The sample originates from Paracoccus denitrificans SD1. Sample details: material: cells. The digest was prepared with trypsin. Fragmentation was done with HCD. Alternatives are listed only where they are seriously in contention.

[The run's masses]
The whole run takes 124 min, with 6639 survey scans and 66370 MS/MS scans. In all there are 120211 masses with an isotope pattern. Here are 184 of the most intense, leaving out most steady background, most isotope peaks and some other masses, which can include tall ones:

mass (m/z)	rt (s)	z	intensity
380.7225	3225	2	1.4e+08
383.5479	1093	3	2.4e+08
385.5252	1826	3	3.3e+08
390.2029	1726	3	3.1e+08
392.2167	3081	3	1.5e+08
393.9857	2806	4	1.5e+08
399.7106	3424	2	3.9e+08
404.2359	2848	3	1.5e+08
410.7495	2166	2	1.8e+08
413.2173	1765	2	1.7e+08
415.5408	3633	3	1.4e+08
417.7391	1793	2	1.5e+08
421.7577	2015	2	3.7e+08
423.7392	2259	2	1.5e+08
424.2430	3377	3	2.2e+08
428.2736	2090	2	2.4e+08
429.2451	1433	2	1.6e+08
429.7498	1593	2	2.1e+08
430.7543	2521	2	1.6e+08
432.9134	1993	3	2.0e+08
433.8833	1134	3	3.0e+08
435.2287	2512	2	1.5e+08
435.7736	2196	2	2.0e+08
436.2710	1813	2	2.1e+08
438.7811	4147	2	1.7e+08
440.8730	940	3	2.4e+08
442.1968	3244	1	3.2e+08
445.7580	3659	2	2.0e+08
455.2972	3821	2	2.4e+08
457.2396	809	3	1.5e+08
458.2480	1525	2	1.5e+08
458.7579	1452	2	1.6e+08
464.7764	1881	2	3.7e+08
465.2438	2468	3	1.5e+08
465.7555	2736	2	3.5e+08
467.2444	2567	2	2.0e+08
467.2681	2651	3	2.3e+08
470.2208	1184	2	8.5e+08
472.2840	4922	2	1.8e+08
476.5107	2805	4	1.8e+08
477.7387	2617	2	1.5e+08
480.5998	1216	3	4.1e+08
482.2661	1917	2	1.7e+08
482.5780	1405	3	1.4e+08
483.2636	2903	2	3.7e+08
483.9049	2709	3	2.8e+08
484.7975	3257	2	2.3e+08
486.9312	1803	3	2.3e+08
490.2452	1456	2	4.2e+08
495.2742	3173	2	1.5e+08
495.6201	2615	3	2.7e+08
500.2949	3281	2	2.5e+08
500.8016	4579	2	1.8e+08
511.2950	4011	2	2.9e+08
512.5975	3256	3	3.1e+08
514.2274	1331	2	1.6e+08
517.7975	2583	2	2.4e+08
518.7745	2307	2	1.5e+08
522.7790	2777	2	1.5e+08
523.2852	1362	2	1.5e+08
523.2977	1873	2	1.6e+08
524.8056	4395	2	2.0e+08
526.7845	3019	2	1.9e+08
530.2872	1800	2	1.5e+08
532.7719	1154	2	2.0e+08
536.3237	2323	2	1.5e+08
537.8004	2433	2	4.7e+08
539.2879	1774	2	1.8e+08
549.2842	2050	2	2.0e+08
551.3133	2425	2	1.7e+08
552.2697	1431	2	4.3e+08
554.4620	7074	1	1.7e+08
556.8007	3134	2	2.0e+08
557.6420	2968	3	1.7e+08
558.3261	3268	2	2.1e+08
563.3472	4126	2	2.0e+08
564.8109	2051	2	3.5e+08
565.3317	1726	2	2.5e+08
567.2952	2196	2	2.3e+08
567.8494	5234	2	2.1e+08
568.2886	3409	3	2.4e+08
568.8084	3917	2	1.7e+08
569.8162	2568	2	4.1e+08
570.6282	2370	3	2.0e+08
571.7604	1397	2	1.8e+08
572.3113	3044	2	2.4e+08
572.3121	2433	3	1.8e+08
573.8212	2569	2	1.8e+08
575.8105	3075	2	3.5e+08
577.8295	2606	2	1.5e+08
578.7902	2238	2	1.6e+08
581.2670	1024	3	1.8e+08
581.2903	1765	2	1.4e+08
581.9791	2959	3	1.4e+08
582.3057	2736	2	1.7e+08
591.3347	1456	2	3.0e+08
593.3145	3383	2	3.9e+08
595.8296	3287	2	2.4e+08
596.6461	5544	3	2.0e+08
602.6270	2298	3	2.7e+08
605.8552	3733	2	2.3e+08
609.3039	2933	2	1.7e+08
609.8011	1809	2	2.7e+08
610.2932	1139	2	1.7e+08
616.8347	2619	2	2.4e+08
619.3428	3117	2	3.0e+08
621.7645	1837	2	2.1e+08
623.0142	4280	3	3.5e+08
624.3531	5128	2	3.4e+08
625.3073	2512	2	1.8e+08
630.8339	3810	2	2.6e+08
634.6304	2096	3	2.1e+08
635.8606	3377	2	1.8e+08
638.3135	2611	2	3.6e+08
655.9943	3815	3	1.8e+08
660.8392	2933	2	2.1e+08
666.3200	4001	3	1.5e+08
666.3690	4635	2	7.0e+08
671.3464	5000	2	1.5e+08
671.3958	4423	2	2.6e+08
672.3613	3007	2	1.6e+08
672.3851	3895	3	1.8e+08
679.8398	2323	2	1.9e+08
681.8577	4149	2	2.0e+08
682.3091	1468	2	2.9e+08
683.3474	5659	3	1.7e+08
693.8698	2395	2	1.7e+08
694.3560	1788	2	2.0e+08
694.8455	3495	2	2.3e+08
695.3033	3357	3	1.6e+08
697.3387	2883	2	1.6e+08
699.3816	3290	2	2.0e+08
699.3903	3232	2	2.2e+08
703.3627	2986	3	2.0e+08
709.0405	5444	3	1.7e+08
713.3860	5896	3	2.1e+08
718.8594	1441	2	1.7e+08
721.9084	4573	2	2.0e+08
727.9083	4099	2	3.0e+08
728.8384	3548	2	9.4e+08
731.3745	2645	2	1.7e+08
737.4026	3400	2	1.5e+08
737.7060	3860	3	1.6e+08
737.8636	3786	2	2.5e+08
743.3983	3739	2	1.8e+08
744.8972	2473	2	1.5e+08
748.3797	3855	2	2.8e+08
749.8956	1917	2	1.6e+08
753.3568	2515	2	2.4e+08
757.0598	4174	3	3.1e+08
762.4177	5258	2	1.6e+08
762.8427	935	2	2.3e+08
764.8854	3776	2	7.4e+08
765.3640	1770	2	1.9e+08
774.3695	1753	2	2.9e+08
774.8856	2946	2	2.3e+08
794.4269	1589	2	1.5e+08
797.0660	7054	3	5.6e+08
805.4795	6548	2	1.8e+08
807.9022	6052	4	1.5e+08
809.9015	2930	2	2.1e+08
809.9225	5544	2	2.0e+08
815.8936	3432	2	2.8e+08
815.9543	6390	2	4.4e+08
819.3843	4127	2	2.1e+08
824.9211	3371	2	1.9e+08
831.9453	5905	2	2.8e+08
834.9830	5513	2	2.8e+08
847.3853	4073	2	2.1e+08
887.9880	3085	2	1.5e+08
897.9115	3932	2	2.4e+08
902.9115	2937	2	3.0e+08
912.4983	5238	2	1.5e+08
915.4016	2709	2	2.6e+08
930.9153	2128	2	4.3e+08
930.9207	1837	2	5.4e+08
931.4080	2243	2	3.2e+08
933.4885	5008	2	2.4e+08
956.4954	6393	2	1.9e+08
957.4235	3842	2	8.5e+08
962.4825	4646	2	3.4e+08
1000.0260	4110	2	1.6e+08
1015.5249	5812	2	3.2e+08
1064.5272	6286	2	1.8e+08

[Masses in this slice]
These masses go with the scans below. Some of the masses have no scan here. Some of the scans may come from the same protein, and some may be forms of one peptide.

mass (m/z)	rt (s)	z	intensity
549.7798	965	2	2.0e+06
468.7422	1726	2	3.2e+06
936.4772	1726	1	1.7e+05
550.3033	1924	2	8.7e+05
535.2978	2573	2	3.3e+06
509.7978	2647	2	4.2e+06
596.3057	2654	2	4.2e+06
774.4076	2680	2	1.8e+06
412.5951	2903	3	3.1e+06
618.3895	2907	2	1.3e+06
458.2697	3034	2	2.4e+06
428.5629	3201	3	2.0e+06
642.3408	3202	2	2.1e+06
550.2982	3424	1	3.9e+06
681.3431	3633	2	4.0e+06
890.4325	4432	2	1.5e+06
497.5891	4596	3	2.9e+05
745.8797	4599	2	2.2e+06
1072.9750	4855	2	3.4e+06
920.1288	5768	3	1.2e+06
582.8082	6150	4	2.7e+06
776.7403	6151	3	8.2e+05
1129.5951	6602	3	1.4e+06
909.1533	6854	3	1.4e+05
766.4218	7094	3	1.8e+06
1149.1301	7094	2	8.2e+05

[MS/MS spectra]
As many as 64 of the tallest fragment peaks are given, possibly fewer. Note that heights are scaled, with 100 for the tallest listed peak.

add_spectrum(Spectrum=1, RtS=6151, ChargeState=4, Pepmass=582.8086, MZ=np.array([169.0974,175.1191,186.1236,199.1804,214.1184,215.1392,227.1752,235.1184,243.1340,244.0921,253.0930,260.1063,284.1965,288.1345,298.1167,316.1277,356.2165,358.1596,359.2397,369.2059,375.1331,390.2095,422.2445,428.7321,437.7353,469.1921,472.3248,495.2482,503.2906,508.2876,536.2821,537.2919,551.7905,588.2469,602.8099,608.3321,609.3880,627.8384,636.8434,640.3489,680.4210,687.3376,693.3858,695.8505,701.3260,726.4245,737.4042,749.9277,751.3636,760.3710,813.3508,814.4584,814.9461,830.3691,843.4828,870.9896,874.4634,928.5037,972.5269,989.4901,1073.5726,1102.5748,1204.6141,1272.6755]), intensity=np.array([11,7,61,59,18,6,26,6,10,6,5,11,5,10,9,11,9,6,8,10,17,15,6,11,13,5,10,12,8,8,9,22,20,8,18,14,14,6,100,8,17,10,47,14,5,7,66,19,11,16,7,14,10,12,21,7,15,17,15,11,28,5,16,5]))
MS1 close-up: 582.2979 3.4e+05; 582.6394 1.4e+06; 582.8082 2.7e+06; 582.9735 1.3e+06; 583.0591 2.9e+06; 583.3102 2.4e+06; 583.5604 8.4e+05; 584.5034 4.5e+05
Rank 1: NVMQDLELLGLLDHPHISAGR (confidence 99%)
Protein: Heat-inducible transcription repressor HrcA (hrcA, A1AXY2)
Labelled peaks: y1 = 175.1191 | a2 = 186.1236 | LL-CO internal = 199.1804 | b2 = 214.1184 | LE-CO internal = 215.1392 | LL internal = 227.1752 | HP internal = 235.1184 | LE internal = 243.1340 | QD internal = 244.0921 | DH internal = 253.0930 | MQ internal = 260.1063 | LLG internal = 284.1965 | LEL internal = 356.2165 | DLE internal = 358.1596 | y7^2 = 369.2059 | MQD internal = 375.1331 | y4 = 390.2095 | y8-H2O^2 = 428.7321 | y8^2 = 437.7353 | y9^2 = 495.2482 | y5 = 503.2906 | y10^2 = 551.7905 | b5 = 588.2469 | y11^2 = 608.3321 | y12-H2O^2 = 627.8384 | y12^2 = 636.8434 | y6 = 640.3489 | y13^2 = 693.3858 | b6 = 701.3260 | y7 = 737.4042 | y14^2 = 749.9277 | b7-NH3 = 813.3508 | b7 = 830.3691 | y16^2 = 870.9896 | y8 = 874.4634 | y17^2 = 928.5037 | y9 = 989.4901 | y10 = 1102.5748 | y12 = 1272.6755

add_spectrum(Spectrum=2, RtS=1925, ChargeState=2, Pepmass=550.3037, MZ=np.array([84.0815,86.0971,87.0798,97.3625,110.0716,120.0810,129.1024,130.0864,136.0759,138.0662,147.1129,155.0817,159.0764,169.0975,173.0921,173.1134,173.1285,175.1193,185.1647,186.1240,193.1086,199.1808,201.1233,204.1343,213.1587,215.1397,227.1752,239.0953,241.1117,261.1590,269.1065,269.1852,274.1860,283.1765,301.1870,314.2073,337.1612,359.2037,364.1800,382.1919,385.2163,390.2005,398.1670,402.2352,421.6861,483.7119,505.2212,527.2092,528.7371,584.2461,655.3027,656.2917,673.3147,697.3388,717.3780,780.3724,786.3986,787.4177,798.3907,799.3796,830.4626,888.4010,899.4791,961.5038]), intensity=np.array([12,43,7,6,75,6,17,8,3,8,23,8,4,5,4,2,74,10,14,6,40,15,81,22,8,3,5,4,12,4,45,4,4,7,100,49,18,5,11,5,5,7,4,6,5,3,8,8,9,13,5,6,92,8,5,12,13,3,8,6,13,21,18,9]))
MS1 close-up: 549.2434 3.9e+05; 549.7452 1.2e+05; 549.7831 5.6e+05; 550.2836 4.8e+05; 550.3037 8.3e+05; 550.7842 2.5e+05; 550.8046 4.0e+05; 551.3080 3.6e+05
Rank 1: TVLIPADNEK (confidence 98%)
Protein: Lon protease (lon, A1B832)
Labelled peaks: immonium K-NH3 = 84.0815 | immonium L/I = 86.0971 | y1-H2O = 129.1024 | y1-NH3 = 130.0864 | y1 = 147.1129 | PA internal = 169.0975 | a2 = 173.1285 | VL-CO internal = 185.1647 | LI-CO internal = 199.1808 | b2 = 201.1233 | VL internal = 213.1587 | LI internal = 227.1752 | b3 = 314.2073 | y6^2 = 337.1612 | y3 = 390.2005 | PADN internal = 398.1670 | y4 = 505.2212 | PADNE internal = 527.2092 | y6-H2O = 655.3027 | y6-NH3 = 656.2917 | y6 = 673.3147 | y7 = 786.3986 | y8 = 899.4791
Likely also present: HMLSDLTPGK, 2+, precursor 549.78. Ions: y2 = 204.1343 | b2 = 269.1065 | y3 = 301.1870 | b3 = 382.1919 | y4 = 402.2352 | b5 = 584.2461 | y7 = 717.3780 | y8 = 830.4626 | y9 = 961.5038

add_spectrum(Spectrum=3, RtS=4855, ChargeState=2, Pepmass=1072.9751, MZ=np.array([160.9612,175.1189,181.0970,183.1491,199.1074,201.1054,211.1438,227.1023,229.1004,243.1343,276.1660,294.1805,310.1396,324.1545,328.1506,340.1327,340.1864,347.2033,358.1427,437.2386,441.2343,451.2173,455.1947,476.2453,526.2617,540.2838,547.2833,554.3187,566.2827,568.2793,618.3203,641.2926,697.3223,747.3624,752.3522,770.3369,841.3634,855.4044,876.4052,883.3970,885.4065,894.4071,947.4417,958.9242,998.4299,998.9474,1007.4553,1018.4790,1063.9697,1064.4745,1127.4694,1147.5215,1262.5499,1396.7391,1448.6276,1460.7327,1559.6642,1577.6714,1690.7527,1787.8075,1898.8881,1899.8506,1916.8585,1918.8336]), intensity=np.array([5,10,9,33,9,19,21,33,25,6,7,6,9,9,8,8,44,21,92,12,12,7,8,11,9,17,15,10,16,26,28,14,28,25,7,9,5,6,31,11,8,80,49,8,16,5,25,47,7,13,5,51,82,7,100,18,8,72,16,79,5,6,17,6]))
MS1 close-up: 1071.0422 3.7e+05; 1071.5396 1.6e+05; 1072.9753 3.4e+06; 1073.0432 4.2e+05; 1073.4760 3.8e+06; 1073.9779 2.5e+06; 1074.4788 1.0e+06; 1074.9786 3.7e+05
Rank 1: MPEPIEWDEAAEEAAEATR (confidence 99%)
Protein: Lon protease (lon, A1B832)
Labelled peaks: y1 = 175.1189 | PI-CO internal = 183.1491 | PE-CO internal = 199.1074 | a2 = 201.1054 | PI internal = 211.1438 | PE internal = 227.1023 | b2 = 229.1004 | IE internal = 243.1343 | y2 = 276.1660 | PEP internal = 324.1545 | b3-H2O = 340.1327 | EPI internal = 340.1864 | y3 = 347.2033 | b3 = 358.1427 | PEPI internal = 437.2386 | b4 = 455.1947 | y4 = 476.2453 | PIEW internal = 526.2617 | a5 = 540.2838 | y5 = 547.2833 | PEPIE internal = 566.2827 | b5 = 568.2793 | y6 = 618.3203 | PIEWD internal = 641.2926 | b6 = 697.3223 | y7 = 747.3624 | PIEWDE internal = 770.3369 | a7 = 855.4044 | y8 = 876.4052 | b7 = 883.3970 | y16-H2O^2 = 885.4065 | y16^2 = 894.4071 | y9 = 947.4417 | y17^2 = 958.9242 | b8 = 998.4299 | y18-NH3^2 = 998.9474 | y18^2 = 1007.4553 | y10 = 1018.4790 | parent-H2O^2 = 1063.9697 | parent-H2O^2 M+1 = 1064.4745 | b9 = 1127.4694 | y11 = 1147.5215 | y12 = 1262.5499 | y13 = 1448.6276 | y14-H2O = 1559.6642 | y14 = 1577.6714 | y15 = 1690.7527 | y16 = 1787.8075 | y17 = 1916.8585

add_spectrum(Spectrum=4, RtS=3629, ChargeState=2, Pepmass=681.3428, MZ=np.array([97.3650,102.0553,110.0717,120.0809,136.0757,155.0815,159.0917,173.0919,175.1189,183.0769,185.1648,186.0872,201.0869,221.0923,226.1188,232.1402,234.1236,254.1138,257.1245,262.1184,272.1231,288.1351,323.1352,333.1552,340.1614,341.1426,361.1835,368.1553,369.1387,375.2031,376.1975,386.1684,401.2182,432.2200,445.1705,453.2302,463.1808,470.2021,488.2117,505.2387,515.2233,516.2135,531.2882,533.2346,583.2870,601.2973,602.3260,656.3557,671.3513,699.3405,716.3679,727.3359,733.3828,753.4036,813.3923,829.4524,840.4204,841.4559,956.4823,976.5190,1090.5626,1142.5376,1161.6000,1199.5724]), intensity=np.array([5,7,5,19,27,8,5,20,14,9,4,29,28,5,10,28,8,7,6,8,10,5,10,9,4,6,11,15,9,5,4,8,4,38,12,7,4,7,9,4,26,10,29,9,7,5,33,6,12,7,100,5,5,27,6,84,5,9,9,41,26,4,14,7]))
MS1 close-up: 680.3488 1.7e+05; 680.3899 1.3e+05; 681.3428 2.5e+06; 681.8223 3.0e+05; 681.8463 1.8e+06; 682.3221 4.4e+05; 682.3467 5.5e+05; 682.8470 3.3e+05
Rank 1: EAANFLNAVAEGR (confidence 99%)
Protein: Heat-inducible transcription repressor HrcA (hrcA, A1AXY2)
Labelled peaks: a1 = 102.0553 | immonium F = 120.0809 | a2 = 173.0919 | y1 = 175.1189 | b2-H2O = 183.0769 | AN internal = 186.0872 | b2 = 201.0869 | y2 = 232.1402 | NF-CO internal = 234.1236 | b3-H2O = 254.1138 | AAN internal = 257.1245 | NF internal = 262.1184 | b3 = 272.1231 | ANF internal = 333.1552 | y3 = 361.1835 | b4-H2O = 368.1553 | b4-NH3 = 369.1387 | NFL internal = 375.2031 | b4 = 386.1684 | y4 = 432.2200 | a5 = 505.2387 | b5-H2O = 515.2233 | b5-NH3 = 516.2135 | y5 = 531.2882 | b5 = 533.2346 | y6 = 602.3260 | y7-NH3 = 699.3405 | y7 = 716.3679 | b8-H2O = 813.3923 | y8 = 829.4524 | y9 = 976.5190 | y10 = 1090.5626 | y11 = 1161.6000

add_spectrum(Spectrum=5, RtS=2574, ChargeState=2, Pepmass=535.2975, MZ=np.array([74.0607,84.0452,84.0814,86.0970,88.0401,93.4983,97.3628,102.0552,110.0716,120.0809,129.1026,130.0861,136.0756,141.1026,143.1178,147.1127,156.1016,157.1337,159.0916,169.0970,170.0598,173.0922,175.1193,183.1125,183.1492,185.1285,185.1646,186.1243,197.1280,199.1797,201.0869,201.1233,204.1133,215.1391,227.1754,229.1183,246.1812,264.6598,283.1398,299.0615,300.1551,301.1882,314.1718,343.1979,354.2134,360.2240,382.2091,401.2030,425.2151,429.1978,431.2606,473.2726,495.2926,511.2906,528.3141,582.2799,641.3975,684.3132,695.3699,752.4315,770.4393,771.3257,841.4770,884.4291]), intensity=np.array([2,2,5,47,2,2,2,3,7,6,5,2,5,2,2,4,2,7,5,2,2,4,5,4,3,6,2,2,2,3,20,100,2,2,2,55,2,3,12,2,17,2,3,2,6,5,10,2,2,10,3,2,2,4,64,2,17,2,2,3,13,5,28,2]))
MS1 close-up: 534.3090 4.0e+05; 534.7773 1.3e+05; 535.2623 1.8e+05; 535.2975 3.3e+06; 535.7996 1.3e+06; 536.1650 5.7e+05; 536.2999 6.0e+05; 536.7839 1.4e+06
Rank 1: DLAEIPANVK (confidence 99%)
Protein: Lon protease (lon, A1B832)
Labelled peaks: immonium E-H2O = 84.0452 | immonium K-NH3 = 84.0814 | immonium L/I = 86.0970 | a1 = 88.0401 | immonium E = 102.0552 | y1-H2O = 129.1026 | y1-NH3 = 130.0861 | PA-CO internal = 141.1026 | y1 = 147.1127 | LA-CO internal = 157.1337 | PA internal = 169.0970 | AE-CO internal = 173.0922 | LA internal = 185.1285 | AE internal = 201.0869 | a2 = 201.1233 | b2 = 229.1183 | y2 = 246.1812 | y5^2 = 264.6598 | PAN internal = 283.1398 | b3 = 300.1551 | LAE internal = 314.1718 | y3-NH3 = 343.1979 | y3 = 360.2240 | PANV internal = 382.2091 | a4 = 401.2030 | b4 = 429.1978 | y4 = 431.2606 | y5-NH3 = 511.2906 | y5 = 528.3141 | y6 = 641.3975 | y7-H2O = 752.4315 | y7 = 770.4393 | y8 = 841.4770

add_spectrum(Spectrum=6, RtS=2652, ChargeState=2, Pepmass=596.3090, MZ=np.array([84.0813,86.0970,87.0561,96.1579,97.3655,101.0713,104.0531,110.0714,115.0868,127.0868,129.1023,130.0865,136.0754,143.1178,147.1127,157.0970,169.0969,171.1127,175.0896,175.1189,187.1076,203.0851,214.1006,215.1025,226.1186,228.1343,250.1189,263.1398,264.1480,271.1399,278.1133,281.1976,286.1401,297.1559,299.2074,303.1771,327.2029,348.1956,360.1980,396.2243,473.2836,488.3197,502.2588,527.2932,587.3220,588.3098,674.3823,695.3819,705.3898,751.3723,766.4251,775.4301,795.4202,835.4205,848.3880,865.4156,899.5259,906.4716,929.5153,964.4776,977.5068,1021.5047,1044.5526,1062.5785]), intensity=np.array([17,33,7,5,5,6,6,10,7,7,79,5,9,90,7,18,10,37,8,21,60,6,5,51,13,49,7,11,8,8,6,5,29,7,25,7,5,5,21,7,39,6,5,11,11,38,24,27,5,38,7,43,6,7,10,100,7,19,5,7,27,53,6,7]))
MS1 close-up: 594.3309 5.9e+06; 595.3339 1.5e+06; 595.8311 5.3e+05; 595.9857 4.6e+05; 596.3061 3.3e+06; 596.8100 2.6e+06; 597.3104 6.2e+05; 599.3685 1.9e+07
Rank 1: DVAMTGEVTLR (confidence 90%)
Protein: Lon protease (lon, A1B832)
Labelled peaks: immonium L/I = 86.0970 | immonium M = 104.0531 | y1 = 175.1189 | a2 = 187.1076 | b2 = 215.1025 | b3 = 286.1401 | y4 = 488.3197 | y6 = 674.3823 | y7 = 775.4301 | y8 = 906.4716 | y9 = 977.5068
Likely also present: VSEPPLTAPQAPAPTGPR, 3+, precursor 595.99. Ions: y5 = 527.2932 | y7 = 695.3819 | y8 = 766.4251 | b8 = 795.4202

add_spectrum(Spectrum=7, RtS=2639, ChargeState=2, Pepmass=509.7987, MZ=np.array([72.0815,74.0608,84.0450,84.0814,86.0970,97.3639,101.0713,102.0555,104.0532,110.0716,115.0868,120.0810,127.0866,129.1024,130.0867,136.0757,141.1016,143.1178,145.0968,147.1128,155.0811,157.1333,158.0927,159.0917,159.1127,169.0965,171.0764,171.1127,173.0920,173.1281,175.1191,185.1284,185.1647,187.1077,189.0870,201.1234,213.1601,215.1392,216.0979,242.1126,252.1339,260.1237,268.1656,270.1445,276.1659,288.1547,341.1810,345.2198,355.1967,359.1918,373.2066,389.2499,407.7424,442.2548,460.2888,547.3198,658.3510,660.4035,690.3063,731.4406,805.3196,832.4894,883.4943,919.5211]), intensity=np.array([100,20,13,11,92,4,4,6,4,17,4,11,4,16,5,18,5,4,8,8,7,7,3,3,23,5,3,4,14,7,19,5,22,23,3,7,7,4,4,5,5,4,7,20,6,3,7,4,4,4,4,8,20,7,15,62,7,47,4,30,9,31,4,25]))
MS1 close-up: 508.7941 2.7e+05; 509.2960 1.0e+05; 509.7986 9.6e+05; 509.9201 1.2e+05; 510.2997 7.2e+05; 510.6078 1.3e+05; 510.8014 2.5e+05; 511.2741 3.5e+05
Rank 1: VSTALSALTR (confidence 99%)
Protein: Heat-inducible transcription repressor HrcA (hrcA, A1AXY2)
Labelled peaks: immonium V = 72.0815 | immonium T = 74.0608 | immonium L/I = 86.0970 | TA-CO internal = 145.0968 | TA-H2O internal = 155.0811 | AL-CO internal = 157.1333 | y1-NH3 = 158.0927 | a2 = 159.1127 | b2-H2O = 169.0965 | ST-H2O internal = 171.0764 | TA internal = 173.0920 | LS-CO internal = 173.1281 | y1 = 175.1191 | AL internal = 185.1284 | b2 = 187.1077 | ST internal = 189.0870 | LS internal = 201.1234 | LT internal = 215.1392 | STA-H2O internal = 242.1126 | STA internal = 260.1237 | b3-H2O = 270.1445 | y2 = 276.1659 | b3 = 288.1547 | b4-H2O = 341.1810 | b4 = 359.1918 | STAL internal = 373.2066 | y3 = 389.2499 | y8-H2O^2 = 407.7424 | y4 = 460.2888 | y5 = 547.3198 | y6 = 660.4035 | y7 = 731.4406 | y8 = 832.4894 | y9 = 919.5211

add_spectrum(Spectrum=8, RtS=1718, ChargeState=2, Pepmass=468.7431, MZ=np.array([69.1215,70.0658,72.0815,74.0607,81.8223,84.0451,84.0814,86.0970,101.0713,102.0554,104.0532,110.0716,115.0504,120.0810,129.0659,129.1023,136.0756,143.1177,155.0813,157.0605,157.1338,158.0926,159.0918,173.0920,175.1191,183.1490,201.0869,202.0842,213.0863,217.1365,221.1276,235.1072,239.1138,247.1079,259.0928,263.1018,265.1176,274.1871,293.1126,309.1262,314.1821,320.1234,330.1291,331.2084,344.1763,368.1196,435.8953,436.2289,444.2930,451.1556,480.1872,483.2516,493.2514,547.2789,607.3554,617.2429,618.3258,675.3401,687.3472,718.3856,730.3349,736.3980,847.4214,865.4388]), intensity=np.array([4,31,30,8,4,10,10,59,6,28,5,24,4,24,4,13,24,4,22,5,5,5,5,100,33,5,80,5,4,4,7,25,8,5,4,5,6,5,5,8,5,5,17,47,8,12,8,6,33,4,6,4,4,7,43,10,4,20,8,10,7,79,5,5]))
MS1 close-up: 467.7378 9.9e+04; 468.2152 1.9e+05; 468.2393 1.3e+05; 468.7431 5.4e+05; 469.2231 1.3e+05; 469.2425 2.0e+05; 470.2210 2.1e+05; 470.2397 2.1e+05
Rank 1: AEEYLGVR (confidence 99%)
Protein: Lon protease (lon, A1B832)
Labelled peaks: immonium V = 72.0815 | immonium E-H2O = 84.0451 | immonium L/I = 86.0970 | immonium E = 102.0554 | immonium Y = 136.0756 | y1-NH3 = 158.0926 | a2 = 173.0920 | y1 = 175.1191 | b2 = 201.0869 | EE internal = 259.0928 | EY-CO internal = 265.1176 | y2 = 274.1871 | EY internal = 293.1126 | y3-NH3 = 314.1821 | b3 = 330.1291 | y3 = 331.2084 | y4 = 444.2930 | y5 = 607.3554 | y6-H2O = 718.3856 | y6 = 736.3980 | y7 = 865.4388

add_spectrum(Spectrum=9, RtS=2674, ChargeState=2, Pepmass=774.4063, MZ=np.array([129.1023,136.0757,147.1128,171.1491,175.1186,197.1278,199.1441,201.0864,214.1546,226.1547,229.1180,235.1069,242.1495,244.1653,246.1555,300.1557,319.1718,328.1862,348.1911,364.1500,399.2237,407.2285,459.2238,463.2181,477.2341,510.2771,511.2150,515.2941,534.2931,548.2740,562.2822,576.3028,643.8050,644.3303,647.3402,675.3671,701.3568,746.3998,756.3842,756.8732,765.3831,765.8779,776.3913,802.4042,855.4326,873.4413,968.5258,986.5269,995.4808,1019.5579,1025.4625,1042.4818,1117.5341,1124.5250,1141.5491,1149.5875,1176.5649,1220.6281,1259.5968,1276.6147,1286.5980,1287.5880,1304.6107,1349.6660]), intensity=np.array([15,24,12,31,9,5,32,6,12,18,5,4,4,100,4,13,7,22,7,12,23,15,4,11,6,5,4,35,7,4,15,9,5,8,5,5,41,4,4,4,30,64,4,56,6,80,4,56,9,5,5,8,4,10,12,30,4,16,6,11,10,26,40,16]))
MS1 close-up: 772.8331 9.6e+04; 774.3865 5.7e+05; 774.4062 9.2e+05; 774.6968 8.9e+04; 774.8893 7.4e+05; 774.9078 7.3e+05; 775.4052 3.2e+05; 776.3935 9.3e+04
Rank 1: VVEAYLATGEPVGSR (confidence 99%)
Protein: Heat-inducible transcription repressor HrcA (hrcA, A1AXY2)
Labelled peaks: immonium Y = 136.0757 | a2 = 171.1491 | y1 = 175.1186 | PV internal = 197.1278 | b2 = 199.1441 | EA internal = 201.0864 | VE internal = 229.1180 | AY internal = 235.1069 | VEA internal = 300.1557 | y3 = 319.1718 | b3 = 328.1862 | AYL internal = 348.1911 | EAY internal = 364.1500 | b4 = 399.2237 | VEAY internal = 463.2181 | EAYL internal = 477.2341 | y5 = 515.2941 | a5 = 534.2931 | b5 = 562.2822 | y6 = 644.3303 | b6 = 675.3671 | y7 = 701.3568 | b7 = 746.3998 | y8 = 802.4042 | y9-H2O = 855.4326 | y9 = 873.4413 | y10 = 986.5269 | y11 = 1149.5875 | y12 = 1220.6281 | y13 = 1349.6660

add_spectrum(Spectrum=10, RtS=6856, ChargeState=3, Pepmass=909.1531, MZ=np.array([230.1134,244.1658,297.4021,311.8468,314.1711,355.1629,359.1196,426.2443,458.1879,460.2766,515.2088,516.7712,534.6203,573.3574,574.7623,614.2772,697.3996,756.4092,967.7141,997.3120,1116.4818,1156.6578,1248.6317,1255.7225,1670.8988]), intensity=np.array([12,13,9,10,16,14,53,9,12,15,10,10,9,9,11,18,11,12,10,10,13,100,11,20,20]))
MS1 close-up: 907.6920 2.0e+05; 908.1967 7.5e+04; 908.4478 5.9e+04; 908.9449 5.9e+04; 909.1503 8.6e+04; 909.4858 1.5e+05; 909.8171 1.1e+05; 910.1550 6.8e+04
Rank 1: DDQVGVVTGLAWTQVGGDLLQIEALK (confidence 90%)
Protein: Lon protease (lon, A1B832)
Labelled peaks: TQ internal = 230.1134 | IEA internal = 314.1711 | b3 = 359.1196 | b4 = 458.1879 | y4 = 460.2766 | b5 = 515.2088 | y5 = 573.3574 | b6 = 614.2772 | y11 = 1156.6578 | y12 = 1255.7225 | y15 = 1670.8988

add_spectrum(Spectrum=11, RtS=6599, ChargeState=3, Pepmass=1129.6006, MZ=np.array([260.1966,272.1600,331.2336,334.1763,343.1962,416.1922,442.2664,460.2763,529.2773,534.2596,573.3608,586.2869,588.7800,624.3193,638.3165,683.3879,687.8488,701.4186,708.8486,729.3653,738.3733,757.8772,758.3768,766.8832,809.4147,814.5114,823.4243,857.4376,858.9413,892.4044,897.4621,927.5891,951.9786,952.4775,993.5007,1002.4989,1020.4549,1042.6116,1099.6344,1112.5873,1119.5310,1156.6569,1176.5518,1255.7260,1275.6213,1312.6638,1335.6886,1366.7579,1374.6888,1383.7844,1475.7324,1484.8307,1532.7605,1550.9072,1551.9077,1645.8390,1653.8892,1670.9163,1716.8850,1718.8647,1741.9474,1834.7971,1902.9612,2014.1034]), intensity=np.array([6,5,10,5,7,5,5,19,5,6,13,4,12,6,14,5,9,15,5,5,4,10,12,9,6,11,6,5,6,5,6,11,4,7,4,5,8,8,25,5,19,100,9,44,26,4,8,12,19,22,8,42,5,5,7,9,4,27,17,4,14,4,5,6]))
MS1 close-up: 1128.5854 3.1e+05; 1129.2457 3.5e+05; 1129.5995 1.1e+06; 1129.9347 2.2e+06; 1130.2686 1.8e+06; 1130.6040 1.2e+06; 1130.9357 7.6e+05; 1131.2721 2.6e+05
Against scan 10, this peptide measures about 661.34 Da heavier. Recurring here: that scan's y4, y5, y11, y12 and y15. Moved by the same mass: that scan's b3 to 1020.4549 (b9 here), b4 to 1119.5310 (b10 here), b5 to 1176.5518 (b11 here), b6 to 1275.6213 (b12 here).
Rank 1: YGLAEKDDQVGVVTGLAWTQVGGDLLQIEALK (confidence 99%)
Protein: Lon protease (lon, A1B832)
Labelled peaks: y2 = 260.1966 | TGL internal = 272.1600 | y3 = 331.2336 | b3 = 334.1763 | TGLA internal = 343.1962 | WTQ internal = 416.1922 | y4-H2O = 442.2664 | y4 = 460.2763 | b5 = 534.2596 | y5 = 573.3608 | b11^2 = 588.7800 | b12^2 = 638.3165 | y13-H2O^2 = 683.3879 | b13^2 = 687.8488 | y6 = 701.4186 | b14-H2O^2 = 729.3653 | b14^2 = 738.3733 | b15-H2O^2 = 757.8772 | b15-NH3^2 = 758.3768 | b15^2 = 766.8832 | b16^2 = 823.4243 | b17^2 = 858.9413 | b8 = 892.4044 | y8 = 927.5891 | b18^2 = 951.9786 | b18^2 M+1 = 952.4775 | b19-H2O^2 = 993.5007 | b19^2 = 1002.4989 | b9 = 1020.4549 | y9 = 1042.6116 | y10 = 1099.6344 | b10 = 1119.5310 | y11 = 1156.6569 | b11 = 1176.5518 | y12 = 1255.7260 | b12 = 1275.6213 | y13-NH3 = 1366.7579 | b13 = 1374.6888 | y13 = 1383.7844 | b14 = 1475.7324 | y14 = 1484.8307 | b15 = 1532.7605 | b16 = 1645.8390 | y15-NH3 = 1653.8892 | y15 = 1670.9163 | b17 = 1716.8850 | y16 = 1741.9474 | b18 = 1902.9612

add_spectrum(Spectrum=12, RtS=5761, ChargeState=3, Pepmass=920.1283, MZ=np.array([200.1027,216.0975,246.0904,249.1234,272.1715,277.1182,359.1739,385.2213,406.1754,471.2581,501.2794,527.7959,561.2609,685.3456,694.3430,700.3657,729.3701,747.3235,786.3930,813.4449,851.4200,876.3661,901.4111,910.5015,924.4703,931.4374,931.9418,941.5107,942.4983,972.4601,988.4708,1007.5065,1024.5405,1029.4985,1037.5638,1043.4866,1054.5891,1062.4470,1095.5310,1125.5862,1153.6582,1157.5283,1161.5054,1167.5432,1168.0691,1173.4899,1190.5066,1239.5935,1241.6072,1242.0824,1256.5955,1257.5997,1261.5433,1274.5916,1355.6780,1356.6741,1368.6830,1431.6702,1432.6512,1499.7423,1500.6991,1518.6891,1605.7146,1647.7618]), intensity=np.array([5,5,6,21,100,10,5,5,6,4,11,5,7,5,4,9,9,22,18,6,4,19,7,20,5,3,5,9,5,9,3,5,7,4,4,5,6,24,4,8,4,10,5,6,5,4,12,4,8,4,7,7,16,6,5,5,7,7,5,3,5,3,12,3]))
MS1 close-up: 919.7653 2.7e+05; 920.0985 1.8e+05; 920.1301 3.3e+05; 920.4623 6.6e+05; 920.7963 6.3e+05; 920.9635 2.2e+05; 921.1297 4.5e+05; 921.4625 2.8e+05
Rank 1: QKLDSVAAQLVSSGLAQWEGESSDPR (confidence 99%)
Protein: Heat-inducible transcription repressor HrcA (hrcA, A1AXY2)
Labelled peaks: AQ internal = 200.1027 | y2 = 272.1715 | b9^2 = 471.2581 | b10^2 = 527.7959 | y5 = 561.2609 | y7 = 747.3235 | b8 = 813.4449 | y8 = 876.3661 | b9-NH3 = 924.4703 | b9 = 941.5107 | b10-NH3 = 1037.5638 | b10 = 1054.5891 | y9 = 1062.4470 | b11 = 1153.6582 | y10-NH3 = 1173.4899 | y10 = 1190.5066 | y11 = 1261.5433 | y14 = 1518.6891 | y15 = 1605.7146

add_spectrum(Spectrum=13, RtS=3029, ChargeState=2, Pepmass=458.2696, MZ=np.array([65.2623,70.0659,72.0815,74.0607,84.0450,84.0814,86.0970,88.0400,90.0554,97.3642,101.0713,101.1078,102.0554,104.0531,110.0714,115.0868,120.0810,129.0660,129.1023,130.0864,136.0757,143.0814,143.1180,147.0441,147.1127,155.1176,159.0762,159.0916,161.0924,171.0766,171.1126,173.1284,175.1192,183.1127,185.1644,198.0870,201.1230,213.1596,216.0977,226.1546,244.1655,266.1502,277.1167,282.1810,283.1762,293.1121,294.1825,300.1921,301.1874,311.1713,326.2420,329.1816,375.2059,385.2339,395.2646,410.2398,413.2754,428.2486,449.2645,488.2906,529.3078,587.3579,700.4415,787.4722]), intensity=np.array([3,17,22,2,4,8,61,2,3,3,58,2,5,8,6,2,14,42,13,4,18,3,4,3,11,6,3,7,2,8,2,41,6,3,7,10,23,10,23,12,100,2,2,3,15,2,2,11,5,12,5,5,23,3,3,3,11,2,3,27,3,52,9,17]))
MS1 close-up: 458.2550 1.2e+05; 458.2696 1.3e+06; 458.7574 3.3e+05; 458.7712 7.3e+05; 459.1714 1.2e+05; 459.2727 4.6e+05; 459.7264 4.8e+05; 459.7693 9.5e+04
Rank 1: GASLVLMPK (confidence 99%)
Protein: Heat-inducible transcription repressor HrcA (hrcA, A1AXY2)
Labelled peaks: immonium P = 70.0659 | immonium V = 72.0815 | immonium K-NH3 = 84.0814 | immonium L/I = 86.0970 | a2 = 101.0713 | immonium K = 101.1078 | immonium M = 104.0531 | b2 = 129.0660 | y1-H2O = 129.1023 | y1-NH3 = 130.0864 | y1 = 147.1127 | AS internal = 159.0762 | SL-CO internal = 173.1284 | SL-H2O internal = 183.1127 | LV-CO internal = 185.1644 | b3-H2O = 198.0870 | SL internal = 201.1230 | LV internal = 213.1596 | b3 = 216.0977 | y2-H2O = 226.1546 | y2 = 244.1655 | SLV-H2O internal = 282.1810 | y5^2 = 294.1825 | SLV internal = 300.1921 | a4 = 301.1874 | b4-H2O = 311.1713 | LVL internal = 326.2420 | b4 = 329.1816 | y3 = 375.2059 | y7-H2O^2 = 385.2339 | b5-H2O = 410.2398 | SLVL internal = 413.2754 | b5 = 428.2486 | parent-H2O^2 = 449.2645 | y4 = 488.2906 | y5 = 587.3579 | y6 = 700.4415 | y7 = 787.4722

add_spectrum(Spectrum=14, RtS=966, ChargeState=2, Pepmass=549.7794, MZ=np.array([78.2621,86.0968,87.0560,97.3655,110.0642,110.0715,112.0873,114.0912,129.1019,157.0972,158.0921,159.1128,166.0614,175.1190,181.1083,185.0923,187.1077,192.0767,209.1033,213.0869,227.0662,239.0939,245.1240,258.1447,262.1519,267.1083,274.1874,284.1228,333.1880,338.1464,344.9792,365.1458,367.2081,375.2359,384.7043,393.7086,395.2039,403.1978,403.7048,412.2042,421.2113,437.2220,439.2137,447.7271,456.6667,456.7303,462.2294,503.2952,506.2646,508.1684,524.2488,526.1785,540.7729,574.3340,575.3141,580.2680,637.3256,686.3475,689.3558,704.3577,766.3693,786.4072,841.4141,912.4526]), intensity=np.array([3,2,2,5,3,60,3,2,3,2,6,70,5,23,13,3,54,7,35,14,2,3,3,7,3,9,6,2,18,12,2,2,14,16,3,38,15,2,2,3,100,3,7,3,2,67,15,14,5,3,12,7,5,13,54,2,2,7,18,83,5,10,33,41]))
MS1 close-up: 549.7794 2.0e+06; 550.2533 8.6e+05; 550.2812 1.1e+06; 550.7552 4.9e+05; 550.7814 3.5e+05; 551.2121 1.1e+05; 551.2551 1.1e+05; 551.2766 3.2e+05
Rank 1: SVAHEIEASR (confidence 99%)
Protein: Heat-inducible transcription repressor HrcA (hrcA, A1AXY2)
Labelled peaks: immonium L/I = 86.0968 | immonium H = 110.0715 | immonium R-NH3 = 112.0873 | y1-NH3 = 158.0921 | a2 = 159.1128 | y1 = 175.1190 | AH-CO internal = 181.1083 | b2 = 187.1077 | AH internal = 209.1033 | y2-NH3 = 245.1240 | b3 = 258.1447 | y2 = 262.1519 | HE internal = 267.1083 | y3 = 333.1880 | AHE internal = 338.1464 | a4 = 367.2081 | b4 = 395.2039 | y7-H2O^2 = 412.2042 | y7^2 = 421.2113 | y8-H2O^2 = 447.7271 | y8^2 = 456.7303 | y4 = 462.2294 | y9^2 = 506.2646 | b5 = 524.2488 | parent-H2O^2 = 540.7729 | y5 = 575.3141 | b6 = 637.3256 | y6-H2O = 686.3475 | y6 = 704.3577 | b7 = 766.3693 | y7 = 841.4141 | y8 = 912.4526

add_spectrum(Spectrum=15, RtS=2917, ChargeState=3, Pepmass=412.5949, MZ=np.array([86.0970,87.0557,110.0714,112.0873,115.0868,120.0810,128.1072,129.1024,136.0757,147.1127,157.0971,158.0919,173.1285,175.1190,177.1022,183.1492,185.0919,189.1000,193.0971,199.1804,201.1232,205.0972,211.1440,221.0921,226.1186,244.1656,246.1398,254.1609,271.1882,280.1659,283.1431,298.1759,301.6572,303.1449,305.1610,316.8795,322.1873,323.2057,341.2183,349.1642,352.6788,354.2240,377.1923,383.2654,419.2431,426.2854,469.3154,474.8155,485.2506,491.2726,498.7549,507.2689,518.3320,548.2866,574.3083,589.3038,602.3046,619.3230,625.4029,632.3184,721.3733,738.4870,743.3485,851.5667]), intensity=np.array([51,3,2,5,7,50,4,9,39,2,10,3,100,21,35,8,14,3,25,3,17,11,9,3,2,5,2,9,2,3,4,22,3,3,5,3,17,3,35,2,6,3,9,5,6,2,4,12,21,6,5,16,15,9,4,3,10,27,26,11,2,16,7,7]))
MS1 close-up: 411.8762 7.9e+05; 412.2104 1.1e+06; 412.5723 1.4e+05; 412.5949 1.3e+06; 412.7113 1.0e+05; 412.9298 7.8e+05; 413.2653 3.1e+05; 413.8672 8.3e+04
Rank 1: SISPLIGVKPPK (confidence 99%)
Protein: Lon protease (lon, A1B832)
Labelled peaks: immonium L/I = 86.0970 | y1-H2O = 129.1024 | y1 = 147.1127 | a2 = 173.1285 | b2 = 201.1232 | y2 = 244.1656 | ISP-H2O internal = 280.1659 | ISP internal = 298.1759 | y9^3 = 316.8795 | y3-H2O = 323.2057 | y3 = 341.2183 | LIGV internal = 383.2654 | y8^2 = 426.2854 | y4 = 469.3154 | y9^2 = 474.8155 | y10^2 = 518.3320 | y6 = 625.4029 | y7 = 738.4870 | y8 = 851.5667

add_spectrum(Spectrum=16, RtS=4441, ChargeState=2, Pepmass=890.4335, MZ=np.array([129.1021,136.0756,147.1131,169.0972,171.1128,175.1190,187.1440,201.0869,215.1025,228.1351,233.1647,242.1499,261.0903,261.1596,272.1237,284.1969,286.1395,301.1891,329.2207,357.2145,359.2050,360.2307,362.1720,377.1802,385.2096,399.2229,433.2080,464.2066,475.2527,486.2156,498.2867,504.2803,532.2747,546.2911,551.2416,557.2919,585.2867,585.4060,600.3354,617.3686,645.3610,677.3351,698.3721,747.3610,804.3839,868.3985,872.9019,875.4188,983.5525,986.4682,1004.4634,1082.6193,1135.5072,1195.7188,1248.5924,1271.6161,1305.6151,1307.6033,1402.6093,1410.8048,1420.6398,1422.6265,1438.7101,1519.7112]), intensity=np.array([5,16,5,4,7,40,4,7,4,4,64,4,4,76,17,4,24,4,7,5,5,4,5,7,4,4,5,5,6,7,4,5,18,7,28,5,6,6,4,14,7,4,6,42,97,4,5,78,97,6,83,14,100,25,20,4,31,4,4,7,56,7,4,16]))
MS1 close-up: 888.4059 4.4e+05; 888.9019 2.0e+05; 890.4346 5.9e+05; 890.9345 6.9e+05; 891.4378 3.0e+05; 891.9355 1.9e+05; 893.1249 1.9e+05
Rank 1: LFVDGLMEAGPVSSSDR (confidence 99%)
Protein: Heat-inducible transcription repressor HrcA (hrcA, A1AXY2)
Labelled peaks: GL internal = 171.1128 | y1 = 175.1190 | EA internal = 201.0869 | VD internal = 215.1025 | a2 = 233.1647 | ME internal = 261.0903 | b2 = 261.1596 | VDG internal = 272.1237 | DGL internal = 286.1395 | b3 = 360.2307 | FVD internal = 362.1720 | y3 = 377.1802 | VDGL internal = 385.2096 | y4 = 464.2066 | b4 = 475.2527 | a5 = 504.2803 | b5 = 532.2747 | y5 = 551.2416 | a6 = 617.3686 | b6 = 645.3610 | y7 = 747.3610 | y8 = 804.3839 | y9 = 875.4188 | y10-H2O = 986.4682 | y10 = 1004.4634 | y11 = 1135.5072 | y12 = 1248.5924 | y13 = 1305.6151 | y14-H2O = 1402.6093 | y14 = 1420.6398 | y15 = 1519.7112

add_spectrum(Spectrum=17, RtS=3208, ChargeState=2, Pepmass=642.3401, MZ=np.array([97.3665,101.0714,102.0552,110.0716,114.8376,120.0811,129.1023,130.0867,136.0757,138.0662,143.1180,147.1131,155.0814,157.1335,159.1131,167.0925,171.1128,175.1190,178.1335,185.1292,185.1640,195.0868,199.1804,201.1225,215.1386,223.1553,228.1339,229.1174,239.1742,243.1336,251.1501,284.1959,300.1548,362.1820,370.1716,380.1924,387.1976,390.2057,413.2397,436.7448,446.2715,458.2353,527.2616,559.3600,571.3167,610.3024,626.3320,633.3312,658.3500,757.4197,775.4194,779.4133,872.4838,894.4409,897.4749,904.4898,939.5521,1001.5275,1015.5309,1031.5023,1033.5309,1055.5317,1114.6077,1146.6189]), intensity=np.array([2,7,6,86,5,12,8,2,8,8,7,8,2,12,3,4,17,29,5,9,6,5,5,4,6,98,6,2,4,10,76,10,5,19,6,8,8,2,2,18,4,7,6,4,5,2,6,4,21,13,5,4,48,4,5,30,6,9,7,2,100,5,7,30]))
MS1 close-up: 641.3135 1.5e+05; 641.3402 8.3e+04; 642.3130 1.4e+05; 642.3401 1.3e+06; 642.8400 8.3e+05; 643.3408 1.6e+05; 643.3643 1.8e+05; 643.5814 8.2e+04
Rank 1: HIEFVSLAPDR (confidence 99%)
Protein: Heat-inducible transcription repressor HrcA (hrcA, A1AXY2)
Labelled peaks: immonium E = 102.0552 | immonium H = 110.0716 | immonium F = 120.0811 | LA-CO internal = 157.1335 | y1 = 175.1190 | LA internal = 185.1292 | SL internal = 201.1225 | IE-CO internal = 215.1386 | a2 = 223.1553 | IE internal = 243.1336 | b2 = 251.1501 | b3-H2O = 362.1820 | y3-NH3 = 370.1716 | b3 = 380.1924 | y3 = 387.1976 | y4 = 458.2353 | b4 = 527.2616 | y5 = 571.3167 | b5 = 626.3320 | parent-H2O^2 = 633.3312 | y6 = 658.3500 | y7 = 757.4197 | b8 = 897.4749 | y8 = 904.4898 | y9-H2O = 1015.5309 | y9 = 1033.5309 | y10 = 1146.6189
Likely also present: VALEPTDLTVAR, 2+, precursor 642.86. Ions: b2 = 171.1128 | b3 = 284.1959 | b4 = 413.2397 | y4 = 446.2715 | y5 = 559.3600 | y8 = 872.4838 | y9 = 1001.5275 | y10 = 1114.6077

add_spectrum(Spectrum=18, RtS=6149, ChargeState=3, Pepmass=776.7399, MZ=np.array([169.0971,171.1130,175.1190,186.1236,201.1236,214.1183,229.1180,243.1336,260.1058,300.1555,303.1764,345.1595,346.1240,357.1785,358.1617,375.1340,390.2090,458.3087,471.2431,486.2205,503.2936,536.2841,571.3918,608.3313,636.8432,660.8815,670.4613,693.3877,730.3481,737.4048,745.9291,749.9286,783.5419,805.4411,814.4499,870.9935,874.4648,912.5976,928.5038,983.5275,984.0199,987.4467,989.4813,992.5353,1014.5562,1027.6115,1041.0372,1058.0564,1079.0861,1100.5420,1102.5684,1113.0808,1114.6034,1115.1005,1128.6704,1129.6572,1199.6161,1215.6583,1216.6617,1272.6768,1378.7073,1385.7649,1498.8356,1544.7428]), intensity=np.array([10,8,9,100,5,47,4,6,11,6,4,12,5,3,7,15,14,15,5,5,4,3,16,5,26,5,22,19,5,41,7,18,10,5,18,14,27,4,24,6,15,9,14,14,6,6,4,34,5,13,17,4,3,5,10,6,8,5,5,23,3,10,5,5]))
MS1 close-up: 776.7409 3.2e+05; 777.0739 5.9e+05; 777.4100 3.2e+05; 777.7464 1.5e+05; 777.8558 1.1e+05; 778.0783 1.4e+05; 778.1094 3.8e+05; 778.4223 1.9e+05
The same neutral mass as scan 1, at another charge and at about the same time. Recurring here: scan 1's y10, y11^2, y12, y12^2, y13^2, y14^2, y16^2 and y17^2.
Rank 1: NVMQDLELLGLLDHPHISAGR (confidence 99%)
Protein: Heat-inducible transcription repressor HrcA (hrcA, A1AXY2)
Labelled peaks: LG internal = 171.1130 | y1 = 175.1190 | a2 = 186.1236 | IS internal = 201.1236 | b2 = 214.1183 | DL internal = 229.1180 | LE internal = 243.1336 | MQ internal = 260.1058 | y3 = 303.1764 | b3 = 345.1595 | QDL internal = 357.1785 | DLE internal = 358.1617 | MQD internal = 375.1340 | y4 = 390.2090 | DLEL internal = 471.2431 | QDLE internal = 486.2205 | y5 = 503.2936 | y11^2 = 608.3313 | y12^2 = 636.8432 | y13^2 = 693.3877 | y7 = 737.4048 | y14^2 = 749.9286 | y15-H2O^2 = 805.4411 | y15^2 = 814.4499 | y16^2 = 870.9935 | y8 = 874.4648 | y17^2 = 928.5038 | y18-H2O^2 = 983.5275 | y18-NH3^2 = 984.0199 | y9 = 989.4813 | y18^2 = 992.5353 | y19^2 = 1058.0564 | y10 = 1102.5684 | y11 = 1215.6583 | y11 M+1 = 1216.6617 | y12 = 1272.6768 | y13 = 1385.7649 | y14 = 1498.8356

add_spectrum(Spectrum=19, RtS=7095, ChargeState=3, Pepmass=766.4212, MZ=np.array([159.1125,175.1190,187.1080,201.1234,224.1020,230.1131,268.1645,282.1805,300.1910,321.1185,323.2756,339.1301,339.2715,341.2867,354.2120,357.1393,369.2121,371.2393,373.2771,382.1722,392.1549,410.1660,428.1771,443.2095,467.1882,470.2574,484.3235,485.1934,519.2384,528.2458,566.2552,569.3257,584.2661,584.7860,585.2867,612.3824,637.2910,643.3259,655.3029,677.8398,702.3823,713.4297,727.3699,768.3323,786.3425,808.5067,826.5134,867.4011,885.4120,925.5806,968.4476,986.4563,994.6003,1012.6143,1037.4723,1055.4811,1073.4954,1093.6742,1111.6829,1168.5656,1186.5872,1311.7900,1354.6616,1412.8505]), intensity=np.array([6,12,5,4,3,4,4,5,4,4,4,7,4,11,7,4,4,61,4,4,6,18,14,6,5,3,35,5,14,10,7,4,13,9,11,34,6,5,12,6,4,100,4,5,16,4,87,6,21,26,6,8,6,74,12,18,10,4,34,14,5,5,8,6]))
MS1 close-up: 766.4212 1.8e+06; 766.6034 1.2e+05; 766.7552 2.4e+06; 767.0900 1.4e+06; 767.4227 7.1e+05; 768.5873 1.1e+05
Rank 1: DGPSAGVAMVTSIVSVLTQIPVR (confidence 99%)
Protein: Lon protease (lon, A1B832)
Labelled peaks: VS-CO internal = 159.1125 | y1 = 175.1190 | VS internal = 187.1080 | VT internal = 201.1234 | TQ internal = 230.1131 | SIV-H2O internal = 282.1805 | SIV internal = 300.1910 | b4-H2O = 339.1301 | y3-NH3 = 354.2120 | b4 = 357.1393 | y3 = 371.2393 | b5-H2O = 410.1660 | b5 = 428.1771 | b6-H2O = 467.1882 | y4 = 484.3235 | b6 = 485.1934 | b7-H2O = 566.2552 | b7 = 584.2661 | y5 = 612.3824 | b8-H2O = 637.2910 | b8 = 655.3029 | y6 = 713.4297 | b9-H2O = 768.3323 | b9 = 786.3425 | y7-H2O = 808.5067 | y7 = 826.5134 | b10-H2O = 867.4011 | b10 = 885.4120 | y8 = 925.5806 | b11-H2O = 968.4476 | b11 = 986.4563 | y9-H2O = 994.6003 | y9 = 1012.6143 | b12-H2O = 1055.4811 | b12 = 1073.4954 | y10-H2O = 1093.6742 | y10 = 1111.6829 | b13-H2O = 1168.5656 | y12 = 1311.7900 | b15-H2O = 1354.6616 | y13 = 1412.8505

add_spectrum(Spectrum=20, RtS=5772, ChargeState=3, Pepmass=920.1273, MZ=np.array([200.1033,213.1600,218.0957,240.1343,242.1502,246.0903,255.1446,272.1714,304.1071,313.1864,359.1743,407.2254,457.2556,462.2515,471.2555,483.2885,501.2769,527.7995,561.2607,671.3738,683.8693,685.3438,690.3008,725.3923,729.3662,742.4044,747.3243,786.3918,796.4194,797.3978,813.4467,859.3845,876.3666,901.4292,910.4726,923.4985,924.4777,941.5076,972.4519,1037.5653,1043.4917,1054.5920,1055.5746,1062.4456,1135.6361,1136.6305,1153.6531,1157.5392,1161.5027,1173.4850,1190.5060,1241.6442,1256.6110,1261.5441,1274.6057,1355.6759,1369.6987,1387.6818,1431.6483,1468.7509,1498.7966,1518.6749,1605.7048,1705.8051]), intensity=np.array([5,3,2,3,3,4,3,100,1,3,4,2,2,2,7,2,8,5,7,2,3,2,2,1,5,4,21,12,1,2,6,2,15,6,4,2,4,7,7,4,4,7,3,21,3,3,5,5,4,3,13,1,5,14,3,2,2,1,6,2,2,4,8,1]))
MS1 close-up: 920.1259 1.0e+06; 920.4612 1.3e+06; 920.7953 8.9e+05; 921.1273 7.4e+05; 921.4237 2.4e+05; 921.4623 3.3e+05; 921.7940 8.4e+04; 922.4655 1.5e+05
Same precursor as scan 12 and at about the same time. Shared peaks include that scan's y5, y7, y8, y9, y10, y11, y14 and y15.
Rank 1: QKLDSVAAQLVSSGLAQWEGESSDPR (confidence 99%)
Protein: Heat-inducible transcription repressor HrcA (hrcA, A1AXY2)
Labelled peaks: AQ internal = 200.1033 | LV internal = 213.1600 | b2-NH3 = 240.1343 | QL internal = 242.1502 | y2-NH3 = 255.1446 | y2 = 272.1714 | AQL internal = 313.1864 | b8^2 = 407.2254 | b9-H2O^2 = 462.2515 | b9^2 = 471.2555 | b10^2 = 527.7995 | y5 = 561.2607 | b6 = 671.3738 | b14-H2O^2 = 683.8693 | y6 = 690.3008 | b7 = 742.4044 | y7 = 747.3243 | b8-NH3 = 796.4194 | b8 = 813.4467 | y8 = 876.3666 | b9-H2O = 923.4985 | b9-NH3 = 924.4777 | b9 = 941.5076 | b10-NH3 = 1037.5653 | b10 = 1054.5920 | y9 = 1062.4456 | b11-H2O = 1135.6361 | b11-NH3 = 1136.6305 | b11 = 1153.6531 | y10-NH3 = 1173.4850 | y10 = 1190.5060 | y11 = 1261.5441 | y13 = 1431.6483 | y14 = 1518.6749 | y15 = 1605.7048

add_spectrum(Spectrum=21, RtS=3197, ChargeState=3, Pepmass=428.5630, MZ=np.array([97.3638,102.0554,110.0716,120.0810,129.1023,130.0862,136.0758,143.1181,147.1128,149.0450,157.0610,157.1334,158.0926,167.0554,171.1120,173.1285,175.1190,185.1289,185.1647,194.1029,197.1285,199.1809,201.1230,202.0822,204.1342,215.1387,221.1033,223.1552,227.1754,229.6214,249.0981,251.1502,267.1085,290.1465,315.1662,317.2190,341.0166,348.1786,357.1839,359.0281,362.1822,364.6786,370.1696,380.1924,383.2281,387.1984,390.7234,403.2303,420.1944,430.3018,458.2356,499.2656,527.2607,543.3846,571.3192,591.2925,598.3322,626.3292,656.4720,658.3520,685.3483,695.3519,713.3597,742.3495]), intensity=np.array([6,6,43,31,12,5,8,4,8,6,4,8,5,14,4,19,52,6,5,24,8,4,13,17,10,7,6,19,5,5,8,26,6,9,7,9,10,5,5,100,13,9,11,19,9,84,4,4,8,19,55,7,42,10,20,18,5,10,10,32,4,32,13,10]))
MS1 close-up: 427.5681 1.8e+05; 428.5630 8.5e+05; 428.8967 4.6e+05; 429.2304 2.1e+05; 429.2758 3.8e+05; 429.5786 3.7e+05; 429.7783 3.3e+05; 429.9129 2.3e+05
The same neutral mass as scan 17, at another charge and at about the same time. The peaks in common include that scan's b3, b4, b5, y1, y3, y4, y5 and y6.
Rank 1: HIEFVSLAPDR (confidence 99%)
Protein: Heat-inducible transcription repressor HrcA (hrcA, A1AXY2)
Labelled peaks: immonium E = 102.0554 | immonium H = 110.0716 | immonium F = 120.0810 | LA-CO internal = 157.1334 | y1-NH3 = 158.0926 | SL-CO internal = 173.1285 | y1 = 175.1190 | LA internal = 185.1289 | y3^2 = 194.1029 | SL internal = 201.1230 | a2 = 223.1552 | y4^2 = 229.6214 | b2 = 251.1502 | y2 = 290.1465 | b6-H2O^2 = 348.1786 | b6^2 = 357.1839 | b3-H2O = 362.1822 | y3-NH3 = 370.1696 | b3 = 380.1924 | y3 = 387.1984 | y4 = 458.2356 | a4 = 499.2656 | b4 = 527.2607 | y5 = 571.3192 | a5 = 598.3322 | b5 = 626.3292 | y6 = 658.3520 | b6-H2O = 695.3519 | b6 = 713.3597
Likely also present: SNLILLGK, 2+, precursor 429.28. Ions: y1 = 147.1128 | b2 = 202.0822 | y2 = 204.1342 | b3 = 315.1662 | y3 = 317.2190 | y4 = 430.3018 | y5 = 543.3846 | y6 = 656.4720

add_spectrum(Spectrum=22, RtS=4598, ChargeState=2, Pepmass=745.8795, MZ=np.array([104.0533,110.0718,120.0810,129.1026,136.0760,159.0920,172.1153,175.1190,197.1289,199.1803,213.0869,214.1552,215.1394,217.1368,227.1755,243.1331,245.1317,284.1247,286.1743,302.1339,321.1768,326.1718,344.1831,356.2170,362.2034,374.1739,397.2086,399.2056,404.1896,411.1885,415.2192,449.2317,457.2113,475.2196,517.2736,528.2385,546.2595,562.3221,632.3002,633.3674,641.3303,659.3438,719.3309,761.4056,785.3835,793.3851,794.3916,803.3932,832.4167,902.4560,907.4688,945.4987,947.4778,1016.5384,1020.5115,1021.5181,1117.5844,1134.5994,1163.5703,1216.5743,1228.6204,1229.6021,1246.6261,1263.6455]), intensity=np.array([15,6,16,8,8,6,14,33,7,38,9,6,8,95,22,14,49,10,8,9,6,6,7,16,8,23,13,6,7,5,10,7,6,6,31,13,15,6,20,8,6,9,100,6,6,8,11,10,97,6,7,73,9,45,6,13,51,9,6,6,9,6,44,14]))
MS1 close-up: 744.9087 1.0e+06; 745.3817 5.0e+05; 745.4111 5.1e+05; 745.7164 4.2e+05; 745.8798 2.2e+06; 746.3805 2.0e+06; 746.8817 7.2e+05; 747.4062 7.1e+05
Rank 1: MLETALLSDLNDR (confidence 99%)
Protein: Heat-inducible transcription repressor HrcA (hrcA, A1AXY2)
Labelled peaks: immonium M = 104.0533 | y1 = 175.1190 | LL-CO internal = 199.1803 | LE-CO internal = 215.1394 | a2 = 217.1368 | LL internal = 227.1755 | LE internal = 243.1331 | b2 = 245.1317 | ETA-H2O internal = 284.1247 | TAL internal = 286.1743 | ETA internal = 302.1339 | LET-H2O internal = 326.1718 | LET internal = 344.1831 | b3 = 374.1739 | y3 = 404.1896 | LETA internal = 415.2192 | b4-H2O = 457.2113 | b4 = 475.2196 | y4 = 517.2736 | b5 = 546.2595 | y5 = 632.3002 | b6-H2O = 641.3303 | b6 = 659.3438 | y6 = 719.3309 | y7 = 832.4167 | y8 = 945.4987 | y9 = 1016.5384 | y10 = 1117.5844 | y11-H2O = 1228.6204 | y11-NH3 = 1229.6021 | y11 = 1246.6261

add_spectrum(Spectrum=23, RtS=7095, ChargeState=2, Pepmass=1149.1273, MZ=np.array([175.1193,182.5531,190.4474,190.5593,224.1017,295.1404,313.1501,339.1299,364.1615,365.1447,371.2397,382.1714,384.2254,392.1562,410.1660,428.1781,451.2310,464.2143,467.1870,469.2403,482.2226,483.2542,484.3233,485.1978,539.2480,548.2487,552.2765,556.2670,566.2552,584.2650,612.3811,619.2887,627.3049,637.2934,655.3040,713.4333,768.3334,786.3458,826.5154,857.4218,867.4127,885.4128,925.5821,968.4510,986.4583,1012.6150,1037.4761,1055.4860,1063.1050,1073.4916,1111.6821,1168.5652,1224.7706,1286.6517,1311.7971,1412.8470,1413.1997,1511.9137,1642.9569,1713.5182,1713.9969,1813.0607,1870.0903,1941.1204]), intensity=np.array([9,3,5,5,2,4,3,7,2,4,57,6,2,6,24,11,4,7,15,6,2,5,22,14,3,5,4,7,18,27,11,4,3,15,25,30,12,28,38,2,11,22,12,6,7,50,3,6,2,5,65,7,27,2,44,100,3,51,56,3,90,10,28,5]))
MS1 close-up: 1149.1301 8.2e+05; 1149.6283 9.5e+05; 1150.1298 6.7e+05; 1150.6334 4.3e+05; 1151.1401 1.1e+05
The same neutral mass as scan 19, in a different charge state and at about the same time. The peaks in common include that scan's y5, y6, y7, y8, y9, y10, y12 and y13.
Rank 1: DGPSAGVAMVTSIVSVLTQIPVR (confidence 99%)
Protein: Lon protease (lon, A1B832)
Labelled peaks: y1 = 175.1193 | GPSA internal = 313.1501 | b4-H2O = 339.1299 | y3 = 371.2397 | b5-H2O = 410.1660 | b5 = 428.1781 | b6-H2O = 467.1870 | PSAGVA internal = 483.2542 | y4 = 484.3233 | b6 = 485.1978 | b7-H2O = 566.2552 | b7 = 584.2650 | y5 = 612.3811 | a8 = 627.3049 | b8-H2O = 637.2934 | b8 = 655.3040 | y6 = 713.4333 | b9-H2O = 768.3334 | b9 = 786.3458 | y7 = 826.5154 | a10 = 857.4218 | b10 = 885.4128 | y8 = 925.5821 | b11-H2O = 968.4510 | b11 = 986.4583 | y9 = 1012.6150 | b12-H2O = 1055.4860 | y21^2 = 1063.1050 | b12 = 1073.4916 | y10 = 1111.6821 | b13-H2O = 1168.5652 | y11 = 1224.7706 | y12 = 1311.7971 | y13 = 1412.8470 | y14 = 1511.9137 | y15 = 1642.9569 | y16 = 1713.9969 | y17 = 1813.0607 | y18 = 1870.0903 | y19 = 1941.1204

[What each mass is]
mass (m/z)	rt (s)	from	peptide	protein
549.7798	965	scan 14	SVAHEIEASR	hrcA
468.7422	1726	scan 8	AEEYLGVR	lon
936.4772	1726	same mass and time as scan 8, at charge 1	AEEYLGVR	lon
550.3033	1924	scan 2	TVLIPADNEK	lon
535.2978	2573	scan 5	DLAEIPANVK	lon
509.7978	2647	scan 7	VSTALSALTR	hrcA
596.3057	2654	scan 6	DVAMTGEVTLR	lon
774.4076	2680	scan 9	VVEAYLATGEPVGSR	hrcA
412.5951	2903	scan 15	SISPLIGVKPPK	lon
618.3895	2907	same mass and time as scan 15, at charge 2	SISPLIGVKPPK	lon
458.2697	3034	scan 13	GASLVLMPK	hrcA
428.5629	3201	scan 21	HIEFVSLAPDR	hrcA
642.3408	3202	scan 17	HIEFVSLAPDR	hrcA
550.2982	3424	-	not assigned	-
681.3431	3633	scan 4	EAANFLNAVAEGR	hrcA
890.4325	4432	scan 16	LFVDGLMEAGPVSSSDR	hrcA
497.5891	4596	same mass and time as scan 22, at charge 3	MLETALLSDLNDR	hrcA
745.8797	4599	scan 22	MLETALLSDLNDR	hrcA
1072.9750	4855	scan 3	MPEPIEWDEAAEEAAEATR	lon
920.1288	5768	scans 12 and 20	QKLDSVAAQLVSSGLAQWEGESSDPR	hrcA
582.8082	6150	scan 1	NVMQDLELLGLLDHPHISAGR	hrcA
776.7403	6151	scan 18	NVMQDLELLGLLDHPHISAGR	hrcA
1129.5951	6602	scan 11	YGLAEKDDQVGVVTGLAWTQVGGDLLQIEALK	lon
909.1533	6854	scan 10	DDQVGVVTGLAWTQVGGDLLQIEALK	lon
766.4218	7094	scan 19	DGPSAGVAMVTSIVSVLTQIPVR	lon
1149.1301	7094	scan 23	DGPSAGVAMVTSIVSVLTQIPVR	lon

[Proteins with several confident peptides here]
- Scans 1, 4, 7, 9, 12, 13, 14, 16, 17, 18, 20, 21 and 22: 10 peptides of Heat-inducible transcription repressor HrcA (hrcA, A1AXY2). These scans cover residues 1-13, 21-35, 52-72, 81-97, 118-136, 143-153, 183-195 and 203-238 of its 351 residues.
- Scans 2, 3, 5, 6, 8, 10, 11, 15, 19 and 23: 9 peptides of Lon protease (lon, A1B832). These scans cover residues 572-579, 583-614, 644-655, 673-695, 697-707, 730-749 and 771-789 of its 805 residues.